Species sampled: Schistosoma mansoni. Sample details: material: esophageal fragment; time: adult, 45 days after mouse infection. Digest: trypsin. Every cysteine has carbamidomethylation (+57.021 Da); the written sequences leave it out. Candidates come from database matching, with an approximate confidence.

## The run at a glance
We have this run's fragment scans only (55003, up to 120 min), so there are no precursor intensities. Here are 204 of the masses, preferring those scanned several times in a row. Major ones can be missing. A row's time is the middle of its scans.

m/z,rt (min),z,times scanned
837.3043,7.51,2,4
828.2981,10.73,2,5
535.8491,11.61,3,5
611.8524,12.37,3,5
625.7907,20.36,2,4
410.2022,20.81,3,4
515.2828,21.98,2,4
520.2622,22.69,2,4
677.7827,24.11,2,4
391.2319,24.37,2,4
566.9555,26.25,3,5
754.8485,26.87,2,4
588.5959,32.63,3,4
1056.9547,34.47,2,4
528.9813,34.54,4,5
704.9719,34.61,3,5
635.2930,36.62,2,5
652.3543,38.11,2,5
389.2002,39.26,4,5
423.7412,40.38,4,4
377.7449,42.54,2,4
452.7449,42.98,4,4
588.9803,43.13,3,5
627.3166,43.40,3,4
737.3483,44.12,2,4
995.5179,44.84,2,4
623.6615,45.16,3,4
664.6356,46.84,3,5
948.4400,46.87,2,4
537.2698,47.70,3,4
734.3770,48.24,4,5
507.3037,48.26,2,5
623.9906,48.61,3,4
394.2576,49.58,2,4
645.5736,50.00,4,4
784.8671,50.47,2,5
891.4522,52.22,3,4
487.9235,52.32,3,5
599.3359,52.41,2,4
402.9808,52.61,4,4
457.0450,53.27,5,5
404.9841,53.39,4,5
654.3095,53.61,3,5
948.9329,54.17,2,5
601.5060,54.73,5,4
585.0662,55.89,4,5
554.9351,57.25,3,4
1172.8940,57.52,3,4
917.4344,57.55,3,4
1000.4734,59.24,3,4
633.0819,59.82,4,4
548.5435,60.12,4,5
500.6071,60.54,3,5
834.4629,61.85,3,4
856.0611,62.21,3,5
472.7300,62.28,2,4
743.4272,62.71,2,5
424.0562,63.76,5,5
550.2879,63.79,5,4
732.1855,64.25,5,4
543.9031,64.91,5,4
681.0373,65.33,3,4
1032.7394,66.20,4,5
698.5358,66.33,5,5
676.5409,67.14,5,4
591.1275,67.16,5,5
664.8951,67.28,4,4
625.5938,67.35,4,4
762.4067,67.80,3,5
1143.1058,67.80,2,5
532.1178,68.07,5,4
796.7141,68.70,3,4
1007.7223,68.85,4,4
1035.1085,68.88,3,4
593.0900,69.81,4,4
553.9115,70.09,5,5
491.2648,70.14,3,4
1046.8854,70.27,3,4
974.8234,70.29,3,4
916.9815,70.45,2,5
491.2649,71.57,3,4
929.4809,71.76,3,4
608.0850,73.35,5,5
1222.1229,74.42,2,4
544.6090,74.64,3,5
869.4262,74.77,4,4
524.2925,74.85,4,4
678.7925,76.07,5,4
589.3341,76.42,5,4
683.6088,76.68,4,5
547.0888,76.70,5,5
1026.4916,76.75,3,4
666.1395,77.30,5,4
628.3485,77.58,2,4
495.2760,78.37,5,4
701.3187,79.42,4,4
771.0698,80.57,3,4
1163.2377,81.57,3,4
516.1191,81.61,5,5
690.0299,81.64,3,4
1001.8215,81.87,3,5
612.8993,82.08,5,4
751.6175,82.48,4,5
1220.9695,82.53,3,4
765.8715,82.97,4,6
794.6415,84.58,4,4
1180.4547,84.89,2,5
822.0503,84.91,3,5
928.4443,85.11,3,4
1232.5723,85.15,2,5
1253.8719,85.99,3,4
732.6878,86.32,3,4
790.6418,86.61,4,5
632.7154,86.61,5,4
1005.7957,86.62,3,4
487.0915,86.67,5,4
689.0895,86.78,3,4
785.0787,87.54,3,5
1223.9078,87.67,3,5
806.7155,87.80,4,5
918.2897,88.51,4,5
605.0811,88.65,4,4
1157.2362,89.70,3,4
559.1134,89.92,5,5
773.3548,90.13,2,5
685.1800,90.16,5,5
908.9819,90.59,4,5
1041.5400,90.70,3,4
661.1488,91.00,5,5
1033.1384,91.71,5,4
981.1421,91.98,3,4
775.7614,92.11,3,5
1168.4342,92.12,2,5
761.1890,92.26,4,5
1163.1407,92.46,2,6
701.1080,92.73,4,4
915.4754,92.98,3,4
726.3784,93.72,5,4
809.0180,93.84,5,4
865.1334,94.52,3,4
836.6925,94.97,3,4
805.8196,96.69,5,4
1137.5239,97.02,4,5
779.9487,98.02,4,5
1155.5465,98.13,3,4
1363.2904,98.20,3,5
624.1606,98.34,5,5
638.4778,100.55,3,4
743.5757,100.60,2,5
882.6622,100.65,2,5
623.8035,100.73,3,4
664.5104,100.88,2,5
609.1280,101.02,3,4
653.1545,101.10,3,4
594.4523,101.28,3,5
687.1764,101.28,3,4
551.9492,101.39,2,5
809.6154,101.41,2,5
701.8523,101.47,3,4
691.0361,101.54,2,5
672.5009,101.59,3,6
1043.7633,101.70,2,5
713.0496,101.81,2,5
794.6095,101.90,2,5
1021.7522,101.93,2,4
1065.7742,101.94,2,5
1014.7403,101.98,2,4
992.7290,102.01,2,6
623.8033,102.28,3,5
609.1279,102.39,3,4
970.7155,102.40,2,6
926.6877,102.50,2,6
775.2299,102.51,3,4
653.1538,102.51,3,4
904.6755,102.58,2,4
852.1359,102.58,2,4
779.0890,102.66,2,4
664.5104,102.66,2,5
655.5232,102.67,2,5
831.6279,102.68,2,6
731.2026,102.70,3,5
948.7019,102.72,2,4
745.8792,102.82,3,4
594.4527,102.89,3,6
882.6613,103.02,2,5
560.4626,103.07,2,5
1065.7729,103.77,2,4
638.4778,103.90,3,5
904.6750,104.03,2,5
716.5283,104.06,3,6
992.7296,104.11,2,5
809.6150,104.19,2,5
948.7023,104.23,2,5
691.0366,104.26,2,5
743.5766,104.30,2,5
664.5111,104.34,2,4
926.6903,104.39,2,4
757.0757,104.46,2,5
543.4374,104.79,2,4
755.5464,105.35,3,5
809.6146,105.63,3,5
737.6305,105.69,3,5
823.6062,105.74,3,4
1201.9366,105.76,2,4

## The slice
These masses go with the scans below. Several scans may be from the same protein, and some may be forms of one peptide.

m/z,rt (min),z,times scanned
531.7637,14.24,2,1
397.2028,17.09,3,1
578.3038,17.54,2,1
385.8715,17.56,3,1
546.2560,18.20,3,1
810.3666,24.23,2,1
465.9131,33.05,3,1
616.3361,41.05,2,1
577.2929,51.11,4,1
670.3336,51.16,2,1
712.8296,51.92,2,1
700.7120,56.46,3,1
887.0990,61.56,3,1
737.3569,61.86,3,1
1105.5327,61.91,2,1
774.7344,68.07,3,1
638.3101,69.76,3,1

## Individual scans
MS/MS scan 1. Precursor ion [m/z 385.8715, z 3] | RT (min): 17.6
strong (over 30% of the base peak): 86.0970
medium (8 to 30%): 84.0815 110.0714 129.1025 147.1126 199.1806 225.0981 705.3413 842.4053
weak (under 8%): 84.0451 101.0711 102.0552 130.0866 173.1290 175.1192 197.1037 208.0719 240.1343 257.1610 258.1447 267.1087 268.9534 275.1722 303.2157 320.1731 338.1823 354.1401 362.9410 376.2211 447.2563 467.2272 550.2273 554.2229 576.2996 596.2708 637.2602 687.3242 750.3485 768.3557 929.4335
Ion assignments: [(147.1126, "y1"), (275.1722, "y2"), (376.2211, "y3"), (447.2563, "y4"), (576.2996, "y5"), (705.3413, "y6"), (842.4053, "y7"), (929.4335, "y8"), (129.1025, "y1-H2O"), (130.0866, "y1-NH3"), (257.1610, "y2-H2O"), (258.1447, "y2-NH3"), (687.3242, "y6-H2O"), (199.1806, "a2"), (197.1037, "internal SH-CO"), (225.0981, "internal SH"), (267.1087, "internal HE"), (320.1731, "internal LSH-H2O"), (338.1823, "internal LSH"), (354.1401, "internal SHE"), (467.2272, "internal LSHE"), (84.0451, "immonium E-H2O"), (84.0815, "immonium K-NH3"), (86.0970, "immonium L/I"), (101.0711, "immonium Q"), (102.0552, "immonium E"), (110.0714, "immonium H")]
Call: ILSHEEATQK
How sure: very high
Protein: PDZ domain-containing protein (A0A3Q0KF90)

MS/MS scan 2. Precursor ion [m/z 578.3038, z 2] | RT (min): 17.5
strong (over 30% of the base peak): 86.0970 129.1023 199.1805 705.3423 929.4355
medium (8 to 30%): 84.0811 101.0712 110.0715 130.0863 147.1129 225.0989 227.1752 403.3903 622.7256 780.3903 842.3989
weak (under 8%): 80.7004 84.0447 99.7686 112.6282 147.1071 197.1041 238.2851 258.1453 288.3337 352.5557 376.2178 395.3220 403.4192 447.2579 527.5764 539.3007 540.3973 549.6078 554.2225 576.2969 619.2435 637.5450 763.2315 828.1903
Same neutral mass as scan 1, in a different charge state and at about the same time. The peaks in common include scan 1's y1, y3, y4, y5, y6, y7 and y8.
Ion assignments: [(147.1129, "y1"), (376.2178, "y3"), (447.2579, "y4"), (576.2969, "y5"), (705.3423, "y6"), (842.3989, "y7"), (929.4355, "y8"), (227.1752, "b2"), (780.3903, "b7"), (129.1023, "y1-H2O"), (130.0863, "y1-NH3"), (258.1453, "y2-NH3"), (199.1805, "a2"), (197.1041, "internal SH-CO"), (225.0989, "internal SH"), (84.0447, "immonium E-H2O"), (84.0811, "immonium K-NH3"), (86.0970, "immonium L/I"), (101.0712, "immonium Q"), (110.0715, "immonium H")]
Call: ILSHEEATQK
How sure: very high
Protein: PDZ domain-containing protein (A0A3Q0KF90)

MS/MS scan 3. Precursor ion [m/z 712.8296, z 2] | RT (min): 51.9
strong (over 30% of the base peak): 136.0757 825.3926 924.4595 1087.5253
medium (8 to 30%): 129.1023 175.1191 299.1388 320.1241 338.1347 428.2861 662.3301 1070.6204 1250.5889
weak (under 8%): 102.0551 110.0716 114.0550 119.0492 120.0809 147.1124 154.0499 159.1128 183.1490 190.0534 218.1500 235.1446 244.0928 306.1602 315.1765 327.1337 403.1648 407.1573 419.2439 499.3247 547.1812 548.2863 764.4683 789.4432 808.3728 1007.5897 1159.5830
Ion assignments: [(175.1191, "y1"), (306.1602, "y2"), (419.2439, "y3"), (548.2863, "y4"), (662.3301, "y5"), (825.3926, "y6"), (924.4595, "y7"), (1087.5253, "y8"), (1250.5889, "y9"), (338.1347, "b3"), (808.3728, "y6-NH3"), (320.1241, "b3-H2O"), (244.0928, "internal NE"), (299.1388, "internal YY-CO"), (327.1337, "internal YY"), (407.1573, "internal YNE"), (102.0551, "immonium E"), (136.0757, "immonium Y")]
Call: SSYYVYNEIMR
How sure: very high
Protein: Smp_200440 (A0A3Q0KUM9)

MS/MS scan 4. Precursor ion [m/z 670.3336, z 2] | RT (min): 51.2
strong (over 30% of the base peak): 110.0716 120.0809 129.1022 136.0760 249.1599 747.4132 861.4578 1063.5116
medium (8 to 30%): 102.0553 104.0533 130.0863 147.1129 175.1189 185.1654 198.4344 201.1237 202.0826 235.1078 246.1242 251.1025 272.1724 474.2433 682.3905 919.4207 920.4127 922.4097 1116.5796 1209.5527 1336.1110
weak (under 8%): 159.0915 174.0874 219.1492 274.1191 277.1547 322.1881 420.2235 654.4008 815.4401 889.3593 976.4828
Ion assignments: [(175.1189, "y1"), (322.1881, "y2"), (747.4132, "y6"), (861.4578, "y7"), (976.4828, "y8"), (1063.5116, "y9"), (277.1547, "b2"), (1209.5527, "y10-NH3"), (249.1599, "a2"), (251.1025, "internal YS"), (120.0809, "immonium F"), (136.0760, "immonium Y")]
Call: IYSDNPTNLFR
How sure: high
Protein: ANK_REP_REGION domain-containing protein (A0A5K4FF85)

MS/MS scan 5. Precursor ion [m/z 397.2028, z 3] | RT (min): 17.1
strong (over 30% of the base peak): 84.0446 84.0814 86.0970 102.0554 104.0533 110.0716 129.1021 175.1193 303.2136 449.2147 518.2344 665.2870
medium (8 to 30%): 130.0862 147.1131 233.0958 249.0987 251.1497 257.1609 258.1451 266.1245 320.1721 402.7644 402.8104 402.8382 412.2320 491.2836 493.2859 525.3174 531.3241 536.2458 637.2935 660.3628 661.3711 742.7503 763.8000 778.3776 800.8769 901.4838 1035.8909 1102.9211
Ion assignments: [(147.1131, "y1"), (412.2320, "y3"), (525.3174, "y4"), (320.1721, "b2"), (449.2147, "b3"), (536.2458, "b4"), (665.2870, "b5"), (778.3776, "b6"), (129.1021, "y1-H2O"), (130.0862, "y1-NH3"), (257.1609, "y2-H2O"), (258.1451, "y2-NH3"), (518.2344, "b4-H2O"), (637.2935, "a5"), (251.1497, "internal LH"), (266.1245, "internal HQ"), (84.0446, "immonium E-H2O"), (84.0814, "immonium K-NH3"), (86.0970, "immonium L/I"), (102.0554, "immonium E"), (110.0716, "immonium H")]
Call: RYESELHQK
How sure: very high
Protein: PCI domain-containing protein (A0A3Q0KVL4)

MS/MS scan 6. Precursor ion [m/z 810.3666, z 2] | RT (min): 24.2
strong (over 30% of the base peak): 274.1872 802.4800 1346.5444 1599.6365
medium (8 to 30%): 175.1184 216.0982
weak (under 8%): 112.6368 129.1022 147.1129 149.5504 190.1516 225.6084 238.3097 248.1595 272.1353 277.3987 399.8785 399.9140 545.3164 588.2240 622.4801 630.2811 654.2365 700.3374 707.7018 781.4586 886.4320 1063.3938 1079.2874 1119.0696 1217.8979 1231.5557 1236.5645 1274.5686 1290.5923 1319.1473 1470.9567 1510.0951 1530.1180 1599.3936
Ion assignments: [(175.1184, "y1"), (274.1872, "y2"), (545.3164, "y4"), (588.2240, "b6"), (1346.5444, "b13"), (700.3374, "y6-NH3"), (886.4320, "y8-NH3"), (216.0982, "internal NT"), (272.1353, "internal DR")]
Call: [Gln->pyro-Glu]-QSSSNTESVGDRDVR
How sure: high
Protein: PCI domain-containing protein (A0A3Q0KVL4)

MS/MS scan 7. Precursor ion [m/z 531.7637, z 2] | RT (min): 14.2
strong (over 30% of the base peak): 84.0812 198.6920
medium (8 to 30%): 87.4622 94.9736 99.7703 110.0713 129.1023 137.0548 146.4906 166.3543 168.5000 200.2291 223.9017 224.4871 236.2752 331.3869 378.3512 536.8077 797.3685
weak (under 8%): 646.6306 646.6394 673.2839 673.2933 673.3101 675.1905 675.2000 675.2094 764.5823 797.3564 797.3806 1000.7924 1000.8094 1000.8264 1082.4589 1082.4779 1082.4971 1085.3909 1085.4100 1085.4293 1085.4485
Ion assignments: [(797.3685, "y7"), (129.1023, "y1-H2O"), (84.0812, "immonium K-NH3"), (110.0713, "immonium H")]
Call: KHFAESESK
How sure: low
Protein: Uncharacterized protein (A0A5K4EUQ5), if the peptide is right

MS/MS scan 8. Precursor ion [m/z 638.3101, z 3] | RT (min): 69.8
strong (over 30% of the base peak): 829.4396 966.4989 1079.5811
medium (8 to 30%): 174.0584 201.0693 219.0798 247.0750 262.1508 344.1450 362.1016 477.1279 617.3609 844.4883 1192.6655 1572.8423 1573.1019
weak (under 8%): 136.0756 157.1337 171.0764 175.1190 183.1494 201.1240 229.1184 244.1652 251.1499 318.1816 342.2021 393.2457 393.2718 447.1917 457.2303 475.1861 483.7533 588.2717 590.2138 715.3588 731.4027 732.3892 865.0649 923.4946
Ion assignments: [(175.1190, "y1"), (262.1508, "y2"), (617.3609, "y5"), (732.3892, "y6"), (829.4396, "y7"), (966.4989, "y8"), (483.7533, "y8(2+)"), (1079.5811, "y9"), (1192.6655, "y10"), (247.0750, "b2"), (715.3588, "y6-NH3"), (219.0798, "a2"), (201.1240, "internal DI-CO"), (229.1184, "internal DI"), (251.1499, "internal IH"), (342.2021, "internal DIL"), (344.1450, "internal DDI"), (362.1016, "internal DMD"), (457.2303, "internal DDIL"), (475.1861, "internal MDDI"), (477.1279, "internal DMDD")]
Call: MDMDDILIHPDLLESR
How sure: very high
Protein: PCI domain-containing protein (A0A3Q0KVL4)

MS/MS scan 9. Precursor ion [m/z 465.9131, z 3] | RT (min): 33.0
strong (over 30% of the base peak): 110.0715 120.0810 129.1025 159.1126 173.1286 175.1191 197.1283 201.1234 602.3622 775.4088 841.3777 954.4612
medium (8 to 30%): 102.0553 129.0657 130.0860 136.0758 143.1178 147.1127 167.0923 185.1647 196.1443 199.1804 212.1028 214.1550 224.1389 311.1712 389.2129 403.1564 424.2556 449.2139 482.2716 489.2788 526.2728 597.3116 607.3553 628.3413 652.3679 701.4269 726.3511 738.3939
Ion assignments: [(147.1127, "y1"), (389.2129, "y3"), (526.2728, "y4"), (597.3116, "y5"), (726.3511, "y6"), (841.3777, "y7"), (954.4612, "y8"), (129.1025, "y1-H2O"), (130.0860, "y1-NH3"), (224.1389, "b2-H2O"), (311.1712, "b3-H2O"), (424.2556, "b4-H2O"), (652.3679, "b6-H2O"), (214.1550, "a2"), (102.0553, "immonium E"), (110.0715, "immonium H")]
Call: QLSIIDEAHNQK
How sure: very high
Protein: PCI domain-containing protein (A0A3Q0KVL4)

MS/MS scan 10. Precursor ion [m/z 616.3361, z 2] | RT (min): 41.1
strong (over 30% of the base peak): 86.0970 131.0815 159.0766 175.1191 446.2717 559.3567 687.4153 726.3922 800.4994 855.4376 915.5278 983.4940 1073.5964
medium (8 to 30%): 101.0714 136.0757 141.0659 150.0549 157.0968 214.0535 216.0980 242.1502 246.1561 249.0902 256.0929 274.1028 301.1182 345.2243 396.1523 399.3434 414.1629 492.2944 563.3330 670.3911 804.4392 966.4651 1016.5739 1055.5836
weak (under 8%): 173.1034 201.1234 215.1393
Ion assignments: [(175.1191, "y1"), (246.1561, "y2"), (345.2243, "y3"), (446.2717, "y4"), (559.3567, "y5"), (687.4153, "y6"), (800.4994, "y7"), (915.5278, "y8"), (1016.5739, "y9"), (1073.5964, "y10"), (159.0766, "b2"), (216.0980, "b3"), (670.3911, "y6-NH3"), (1055.5836, "y10-H2O"), (141.0659, "b2-H2O"), (414.1629, "b5-H2O"), (131.0815, "a2"), (201.1234, "internal TV"), (215.1393, "internal LT"), (242.1502, "internal LQ"), (256.0929, "internal GTD-H2O"), (274.1028, "internal GTD"), (86.0970, "immonium L/I"), (101.0714, "immonium Q")]
Call: SAGTDLQLTVAR
How sure: very high
Protein: PDZ domain-containing protein (A0A3Q0KF90)

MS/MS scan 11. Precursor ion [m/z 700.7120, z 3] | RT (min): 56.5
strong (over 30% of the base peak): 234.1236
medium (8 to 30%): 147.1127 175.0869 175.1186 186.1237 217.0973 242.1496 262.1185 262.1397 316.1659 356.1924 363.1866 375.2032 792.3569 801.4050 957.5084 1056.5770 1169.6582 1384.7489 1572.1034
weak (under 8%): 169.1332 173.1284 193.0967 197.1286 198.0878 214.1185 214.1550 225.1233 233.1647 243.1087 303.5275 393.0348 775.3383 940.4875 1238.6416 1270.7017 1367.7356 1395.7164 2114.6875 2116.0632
Ion assignments: [(147.1127, "y1"), (262.1397, "y2"), (363.1866, "y3"), (801.4050, "y7"), (957.5084, "y8"), (1056.5770, "y9"), (1169.6582, "y10"), (1270.7017, "y11"), (1384.7489, "y12"), (262.1185, "b2"), (375.2032, "b3"), (940.4875, "y8-NH3"), (1367.7356, "y12-NH3"), (234.1236, "a2"), (186.1237, "internal NV-CO"), (214.1185, "internal NV"), (214.1550, "internal LQ-CO"), (242.1496, "internal LQ"), (243.1087, "internal QN"), (356.1924, "internal LQN")]
Call: NFLQNVNTIVRPNLNTDK
How sure: very high
Protein: Smp_200440 (A0A3Q0KUM9)

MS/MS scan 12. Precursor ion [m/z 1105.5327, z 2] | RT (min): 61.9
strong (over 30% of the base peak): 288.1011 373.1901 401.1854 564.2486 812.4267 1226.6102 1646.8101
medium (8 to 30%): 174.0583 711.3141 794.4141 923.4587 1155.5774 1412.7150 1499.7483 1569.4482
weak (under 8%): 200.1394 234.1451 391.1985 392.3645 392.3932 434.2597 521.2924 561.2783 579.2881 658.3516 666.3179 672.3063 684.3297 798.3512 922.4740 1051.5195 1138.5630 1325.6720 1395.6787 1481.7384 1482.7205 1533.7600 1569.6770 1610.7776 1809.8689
Ion assignments: [(234.1451, "y2"), (434.2597, "y4"), (521.2924, "y5"), (658.3516, "y6"), (812.4267, "y8"), (1155.5774, "y11"), (1226.6102, "y12"), (1325.6720, "y13"), (1412.7150, "y14"), (1499.7483, "y15"), (1646.8101, "y16"), (1809.8689, "y17"), (174.0583, "b1"), (288.1011, "b2"), (401.1854, "b3"), (564.2486, "b4"), (711.3141, "b5"), (798.3512, "b6"), (794.4141, "y8-H2O"), (922.4740, "y9-H2O"), (923.4587, "y9-NH3"), (1051.5195, "y10-NH3"), (1395.6787, "y14-NH3"), (1481.7384, "y15-H2O"), (1482.7205, "y15-NH3"), (373.1901, "a3"), (391.1985, "internal NLY"), (579.2881, "internal PGHSSL")]
Call: [Acetyl]-MNLYFSSVASQQPGHSSLSK
How sure: very high
Protein: PDZ domain-containing protein (A0A3Q0KF90)

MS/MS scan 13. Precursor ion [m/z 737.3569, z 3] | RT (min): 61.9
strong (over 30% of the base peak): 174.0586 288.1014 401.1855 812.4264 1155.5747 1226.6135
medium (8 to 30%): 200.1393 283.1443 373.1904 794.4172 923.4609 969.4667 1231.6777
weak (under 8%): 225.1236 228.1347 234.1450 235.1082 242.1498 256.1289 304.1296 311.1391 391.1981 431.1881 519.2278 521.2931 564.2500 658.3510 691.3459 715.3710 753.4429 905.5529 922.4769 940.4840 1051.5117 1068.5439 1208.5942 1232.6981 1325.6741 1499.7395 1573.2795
The same neutral mass as scan 12, in a different charge state and at about the same time. Recurring here: that scan's y2, y5, y6, y8, y11, y12, y13 and y15.
Ion assignments: [(234.1450, "y2"), (521.2931, "y5"), (658.3510, "y6"), (715.3710, "y7"), (812.4264, "y8"), (940.4840, "y9"), (1068.5439, "y10"), (1155.5747, "y11"), (1226.6135, "y12"), (1325.6741, "y13"), (1499.7395, "y15"), (174.0586, "b1"), (288.1014, "b2"), (401.1855, "b3"), (564.2500, "b4"), (794.4172, "y8-H2O"), (922.4769, "y9-H2O"), (923.4609, "y9-NH3"), (1051.5117, "y10-NH3"), (1208.5942, "y12-H2O"), (373.1904, "a3"), (200.1393, "internal NL-CO"), (228.1347, "internal NL"), (235.1082, "internal FS"), (283.1443, "internal YF-CO"), (311.1391, "internal YF"), (391.1981, "internal NLY")]
Call: [Acetyl]-MNLYFSSVASQQPGHSSLSK
How sure: very high
Protein: PDZ domain-containing protein (A0A3Q0KF90)

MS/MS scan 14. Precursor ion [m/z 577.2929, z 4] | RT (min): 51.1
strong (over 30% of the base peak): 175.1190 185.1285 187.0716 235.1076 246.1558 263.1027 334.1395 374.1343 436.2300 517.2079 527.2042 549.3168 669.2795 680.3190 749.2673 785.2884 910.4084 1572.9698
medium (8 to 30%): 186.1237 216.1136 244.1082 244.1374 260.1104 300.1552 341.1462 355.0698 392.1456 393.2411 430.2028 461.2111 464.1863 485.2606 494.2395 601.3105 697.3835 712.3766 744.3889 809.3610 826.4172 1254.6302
Ion assignments: [(175.1190, "y1"), (436.2300, "y3"), (549.3168, "y4"), (712.3766, "y5"), (826.4172, "y6"), (744.3889, "b7"), (300.1552, "b9(3+)"), (1254.6302, "b12"), (341.1462, "internal PEN")]
Call: KKDSEGVGPQIDPENYIFNR
How sure: high
Protein: Uncharacterized protein (A0A5K4EUQ5)
Probable co-eluting peptide: GWTEWSTMR, charge 2, m/z 577.26; its peaks: b2 244.1082, y4 494.2395, y5 680.3190, y6 809.3610, y7 910.4084

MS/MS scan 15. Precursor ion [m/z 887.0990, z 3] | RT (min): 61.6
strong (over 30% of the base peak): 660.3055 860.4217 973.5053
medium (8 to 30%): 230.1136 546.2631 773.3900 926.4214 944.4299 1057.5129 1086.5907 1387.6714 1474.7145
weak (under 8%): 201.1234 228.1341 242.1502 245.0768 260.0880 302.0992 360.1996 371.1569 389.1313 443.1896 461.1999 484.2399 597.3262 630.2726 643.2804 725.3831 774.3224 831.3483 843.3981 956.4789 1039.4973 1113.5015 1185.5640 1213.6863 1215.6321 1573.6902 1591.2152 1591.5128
Ion assignments: [(360.1996, "y3"), (546.2631, "y5"), (660.3055, "y6"), (773.3900, "y7"), (860.4217, "y8"), (973.5053, "y9"), (1086.5907, "y10"), (1215.6321, "y11"), (1387.6714, "y13"), (1474.7145, "y14"), (230.1136, "b2"), (461.1999, "b5"), (774.3224, "b8"), (831.3483, "b9"), (944.4299, "b10"), (1057.5129, "b11"), (1185.5640, "b12"), (1573.6902, "b16"), (643.2804, "y6-NH3"), (843.3981, "y8-NH3"), (956.4789, "y9-NH3"), (443.1896, "b5-H2O"), (926.4214, "b10-H2O"), (1039.4973, "b11-H2O"), (201.1234, "internal LS"), (228.1341, "internal IN"), (242.1502, "internal LQ"), (245.0768, "internal DE"), (260.0880, "internal SGD"), (302.0992, "internal GDE"), (371.1569, "internal PSEG"), (389.1313, "internal SGDE"), (484.2399, "internal PSEGI"), (597.3262, "internal PSEGIL")]
Call: TQSGSPSEGILQSGDEILSINGENAR
How sure: very high
Protein: PDZ domain-containing protein (A0A3Q0KF90)

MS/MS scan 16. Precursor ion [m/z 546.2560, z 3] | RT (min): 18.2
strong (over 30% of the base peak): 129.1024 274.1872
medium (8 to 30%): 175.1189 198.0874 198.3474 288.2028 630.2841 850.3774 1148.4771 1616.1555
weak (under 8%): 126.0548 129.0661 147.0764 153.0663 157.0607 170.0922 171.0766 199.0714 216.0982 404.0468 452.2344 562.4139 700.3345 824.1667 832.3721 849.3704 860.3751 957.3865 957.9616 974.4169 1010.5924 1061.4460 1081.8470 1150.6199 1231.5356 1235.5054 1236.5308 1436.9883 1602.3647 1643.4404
Ion assignments: [(175.1189, "y1"), (274.1872, "y2"), (452.2344, "y8(2+)"), (216.0982, "b2"), (700.3345, "y6-NH3"), (198.0874, "b2-H2O"), (199.0714, "b2-NH3"), (1231.5356, "b12-NH3")]
Call: QSSSNTESVGDRDVR
How sure: high
Protein: PCI domain-containing protein (A0A3Q0KVL4)

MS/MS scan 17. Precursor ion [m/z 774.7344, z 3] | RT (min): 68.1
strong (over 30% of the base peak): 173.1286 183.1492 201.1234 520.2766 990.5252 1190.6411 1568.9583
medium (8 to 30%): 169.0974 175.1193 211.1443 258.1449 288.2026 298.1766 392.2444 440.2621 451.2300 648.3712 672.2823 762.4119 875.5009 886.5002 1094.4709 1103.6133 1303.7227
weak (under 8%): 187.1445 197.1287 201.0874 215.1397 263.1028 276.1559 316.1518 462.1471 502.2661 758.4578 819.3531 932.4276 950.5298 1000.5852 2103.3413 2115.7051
Ion assignments: [(276.1559, "y2"), (520.2766, "y4"), (648.3712, "y5"), (762.4119, "y6"), (875.5009, "y7"), (990.5252, "y8"), (1103.6133, "y9"), (1190.6411, "y10"), (1303.7227, "y11"), (201.1234, "b2"), (298.1766, "b3"), (258.1449, "y2-H2O"), (502.2661, "y4-H2O"), (173.1286, "a2"), (183.1492, "internal LP-CO"), (211.1443, "internal LP"), (263.1028, "internal DF"), (316.1518, "internal LSD")]
Call: SLPLSDSGDFLSIDINKPFEK
How sure: very high
Protein: ANK_REP_REGION domain-containing protein (A0A5K4FF85)

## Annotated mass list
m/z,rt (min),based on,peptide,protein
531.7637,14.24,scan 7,KHFAESESK (uncertain),"Uncharacterized protein (A0A5K4EUQ5), if the peptide is right"
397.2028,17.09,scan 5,RYESELHQK,PCI domain-containing protein (A0A3Q0KVL4)
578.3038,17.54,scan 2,ILSHEEATQK,PDZ domain-containing protein (A0A3Q0KF90)
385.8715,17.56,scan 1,ILSHEEATQK,PDZ domain-containing protein (A0A3Q0KF90)
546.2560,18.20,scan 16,QSSSNTESVGDRDVR,PCI domain-containing protein (A0A3Q0KVL4)
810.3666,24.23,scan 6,[Gln->pyro-Glu]-QSSSNTESVGDRDVR,PCI domain-containing protein (A0A3Q0KVL4)
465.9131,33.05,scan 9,QLSIIDEAHNQK,PCI domain-containing protein (A0A3Q0KVL4)
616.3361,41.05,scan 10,SAGTDLQLTVAR,PDZ domain-containing protein (A0A3Q0KF90)
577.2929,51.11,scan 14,KKDSEGVGPQIDPENYIFNR,Uncharacterized protein (A0A5K4EUQ5)
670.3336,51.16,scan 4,IYSDNPTNLFR,ANK_REP_REGION domain-containing protein (A0A5K4FF85)
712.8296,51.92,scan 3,SSYYVYNEIMR,Smp_200440 (A0A3Q0KUM9)
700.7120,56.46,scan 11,NFLQNVNTIVRPNLNTDK,Smp_200440 (A0A3Q0KUM9)
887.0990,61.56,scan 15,TQSGSPSEGILQSGDEILSINGENAR,PDZ domain-containing protein (A0A3Q0KF90)
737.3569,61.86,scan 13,[Acetyl]-MNLYFSSVASQQPGHSSLSK,PDZ domain-containing protein (A0A3Q0KF90)
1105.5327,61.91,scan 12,[Acetyl]-MNLYFSSVASQQPGHSSLSK,PDZ domain-containing protein (A0A3Q0KF90)
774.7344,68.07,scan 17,SLPLSDSGDFLSIDINKPFEK,ANK_REP_REGION domain-containing protein (A0A5K4FF85)
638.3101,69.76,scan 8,MDMDDILIHPDLLESR,PCI domain-containing protein (A0A3Q0KVL4)

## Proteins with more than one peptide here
- Scans 1, 2, 10, 12, 13 and 15: 4 peptides of PDZ domain-containing protein (A0A3Q0KF90). These scans cover residues 1-20, 123-158 and 161-172 of its 197 residues.
- Scans 3 and 11: 2 peptides of Smp_200440 (A0A3Q0KUM9). These scans cover residues 98-108 and 131-148 of its 153 residues.
- Scans 4 and 17: 2 peptides of ANK_REP_REGION domain-containing protein (A0A5K4FF85). These scans cover residues 405-425 and 762-772 of its 1164 residues.
- Scans 5, 6, 8, 9 and 16: 4 peptides of PCI domain-containing protein (A0A3Q0KVL4). These scans cover residues 92-103, 193-201, 228-243 and 249-263 of its 281 residues.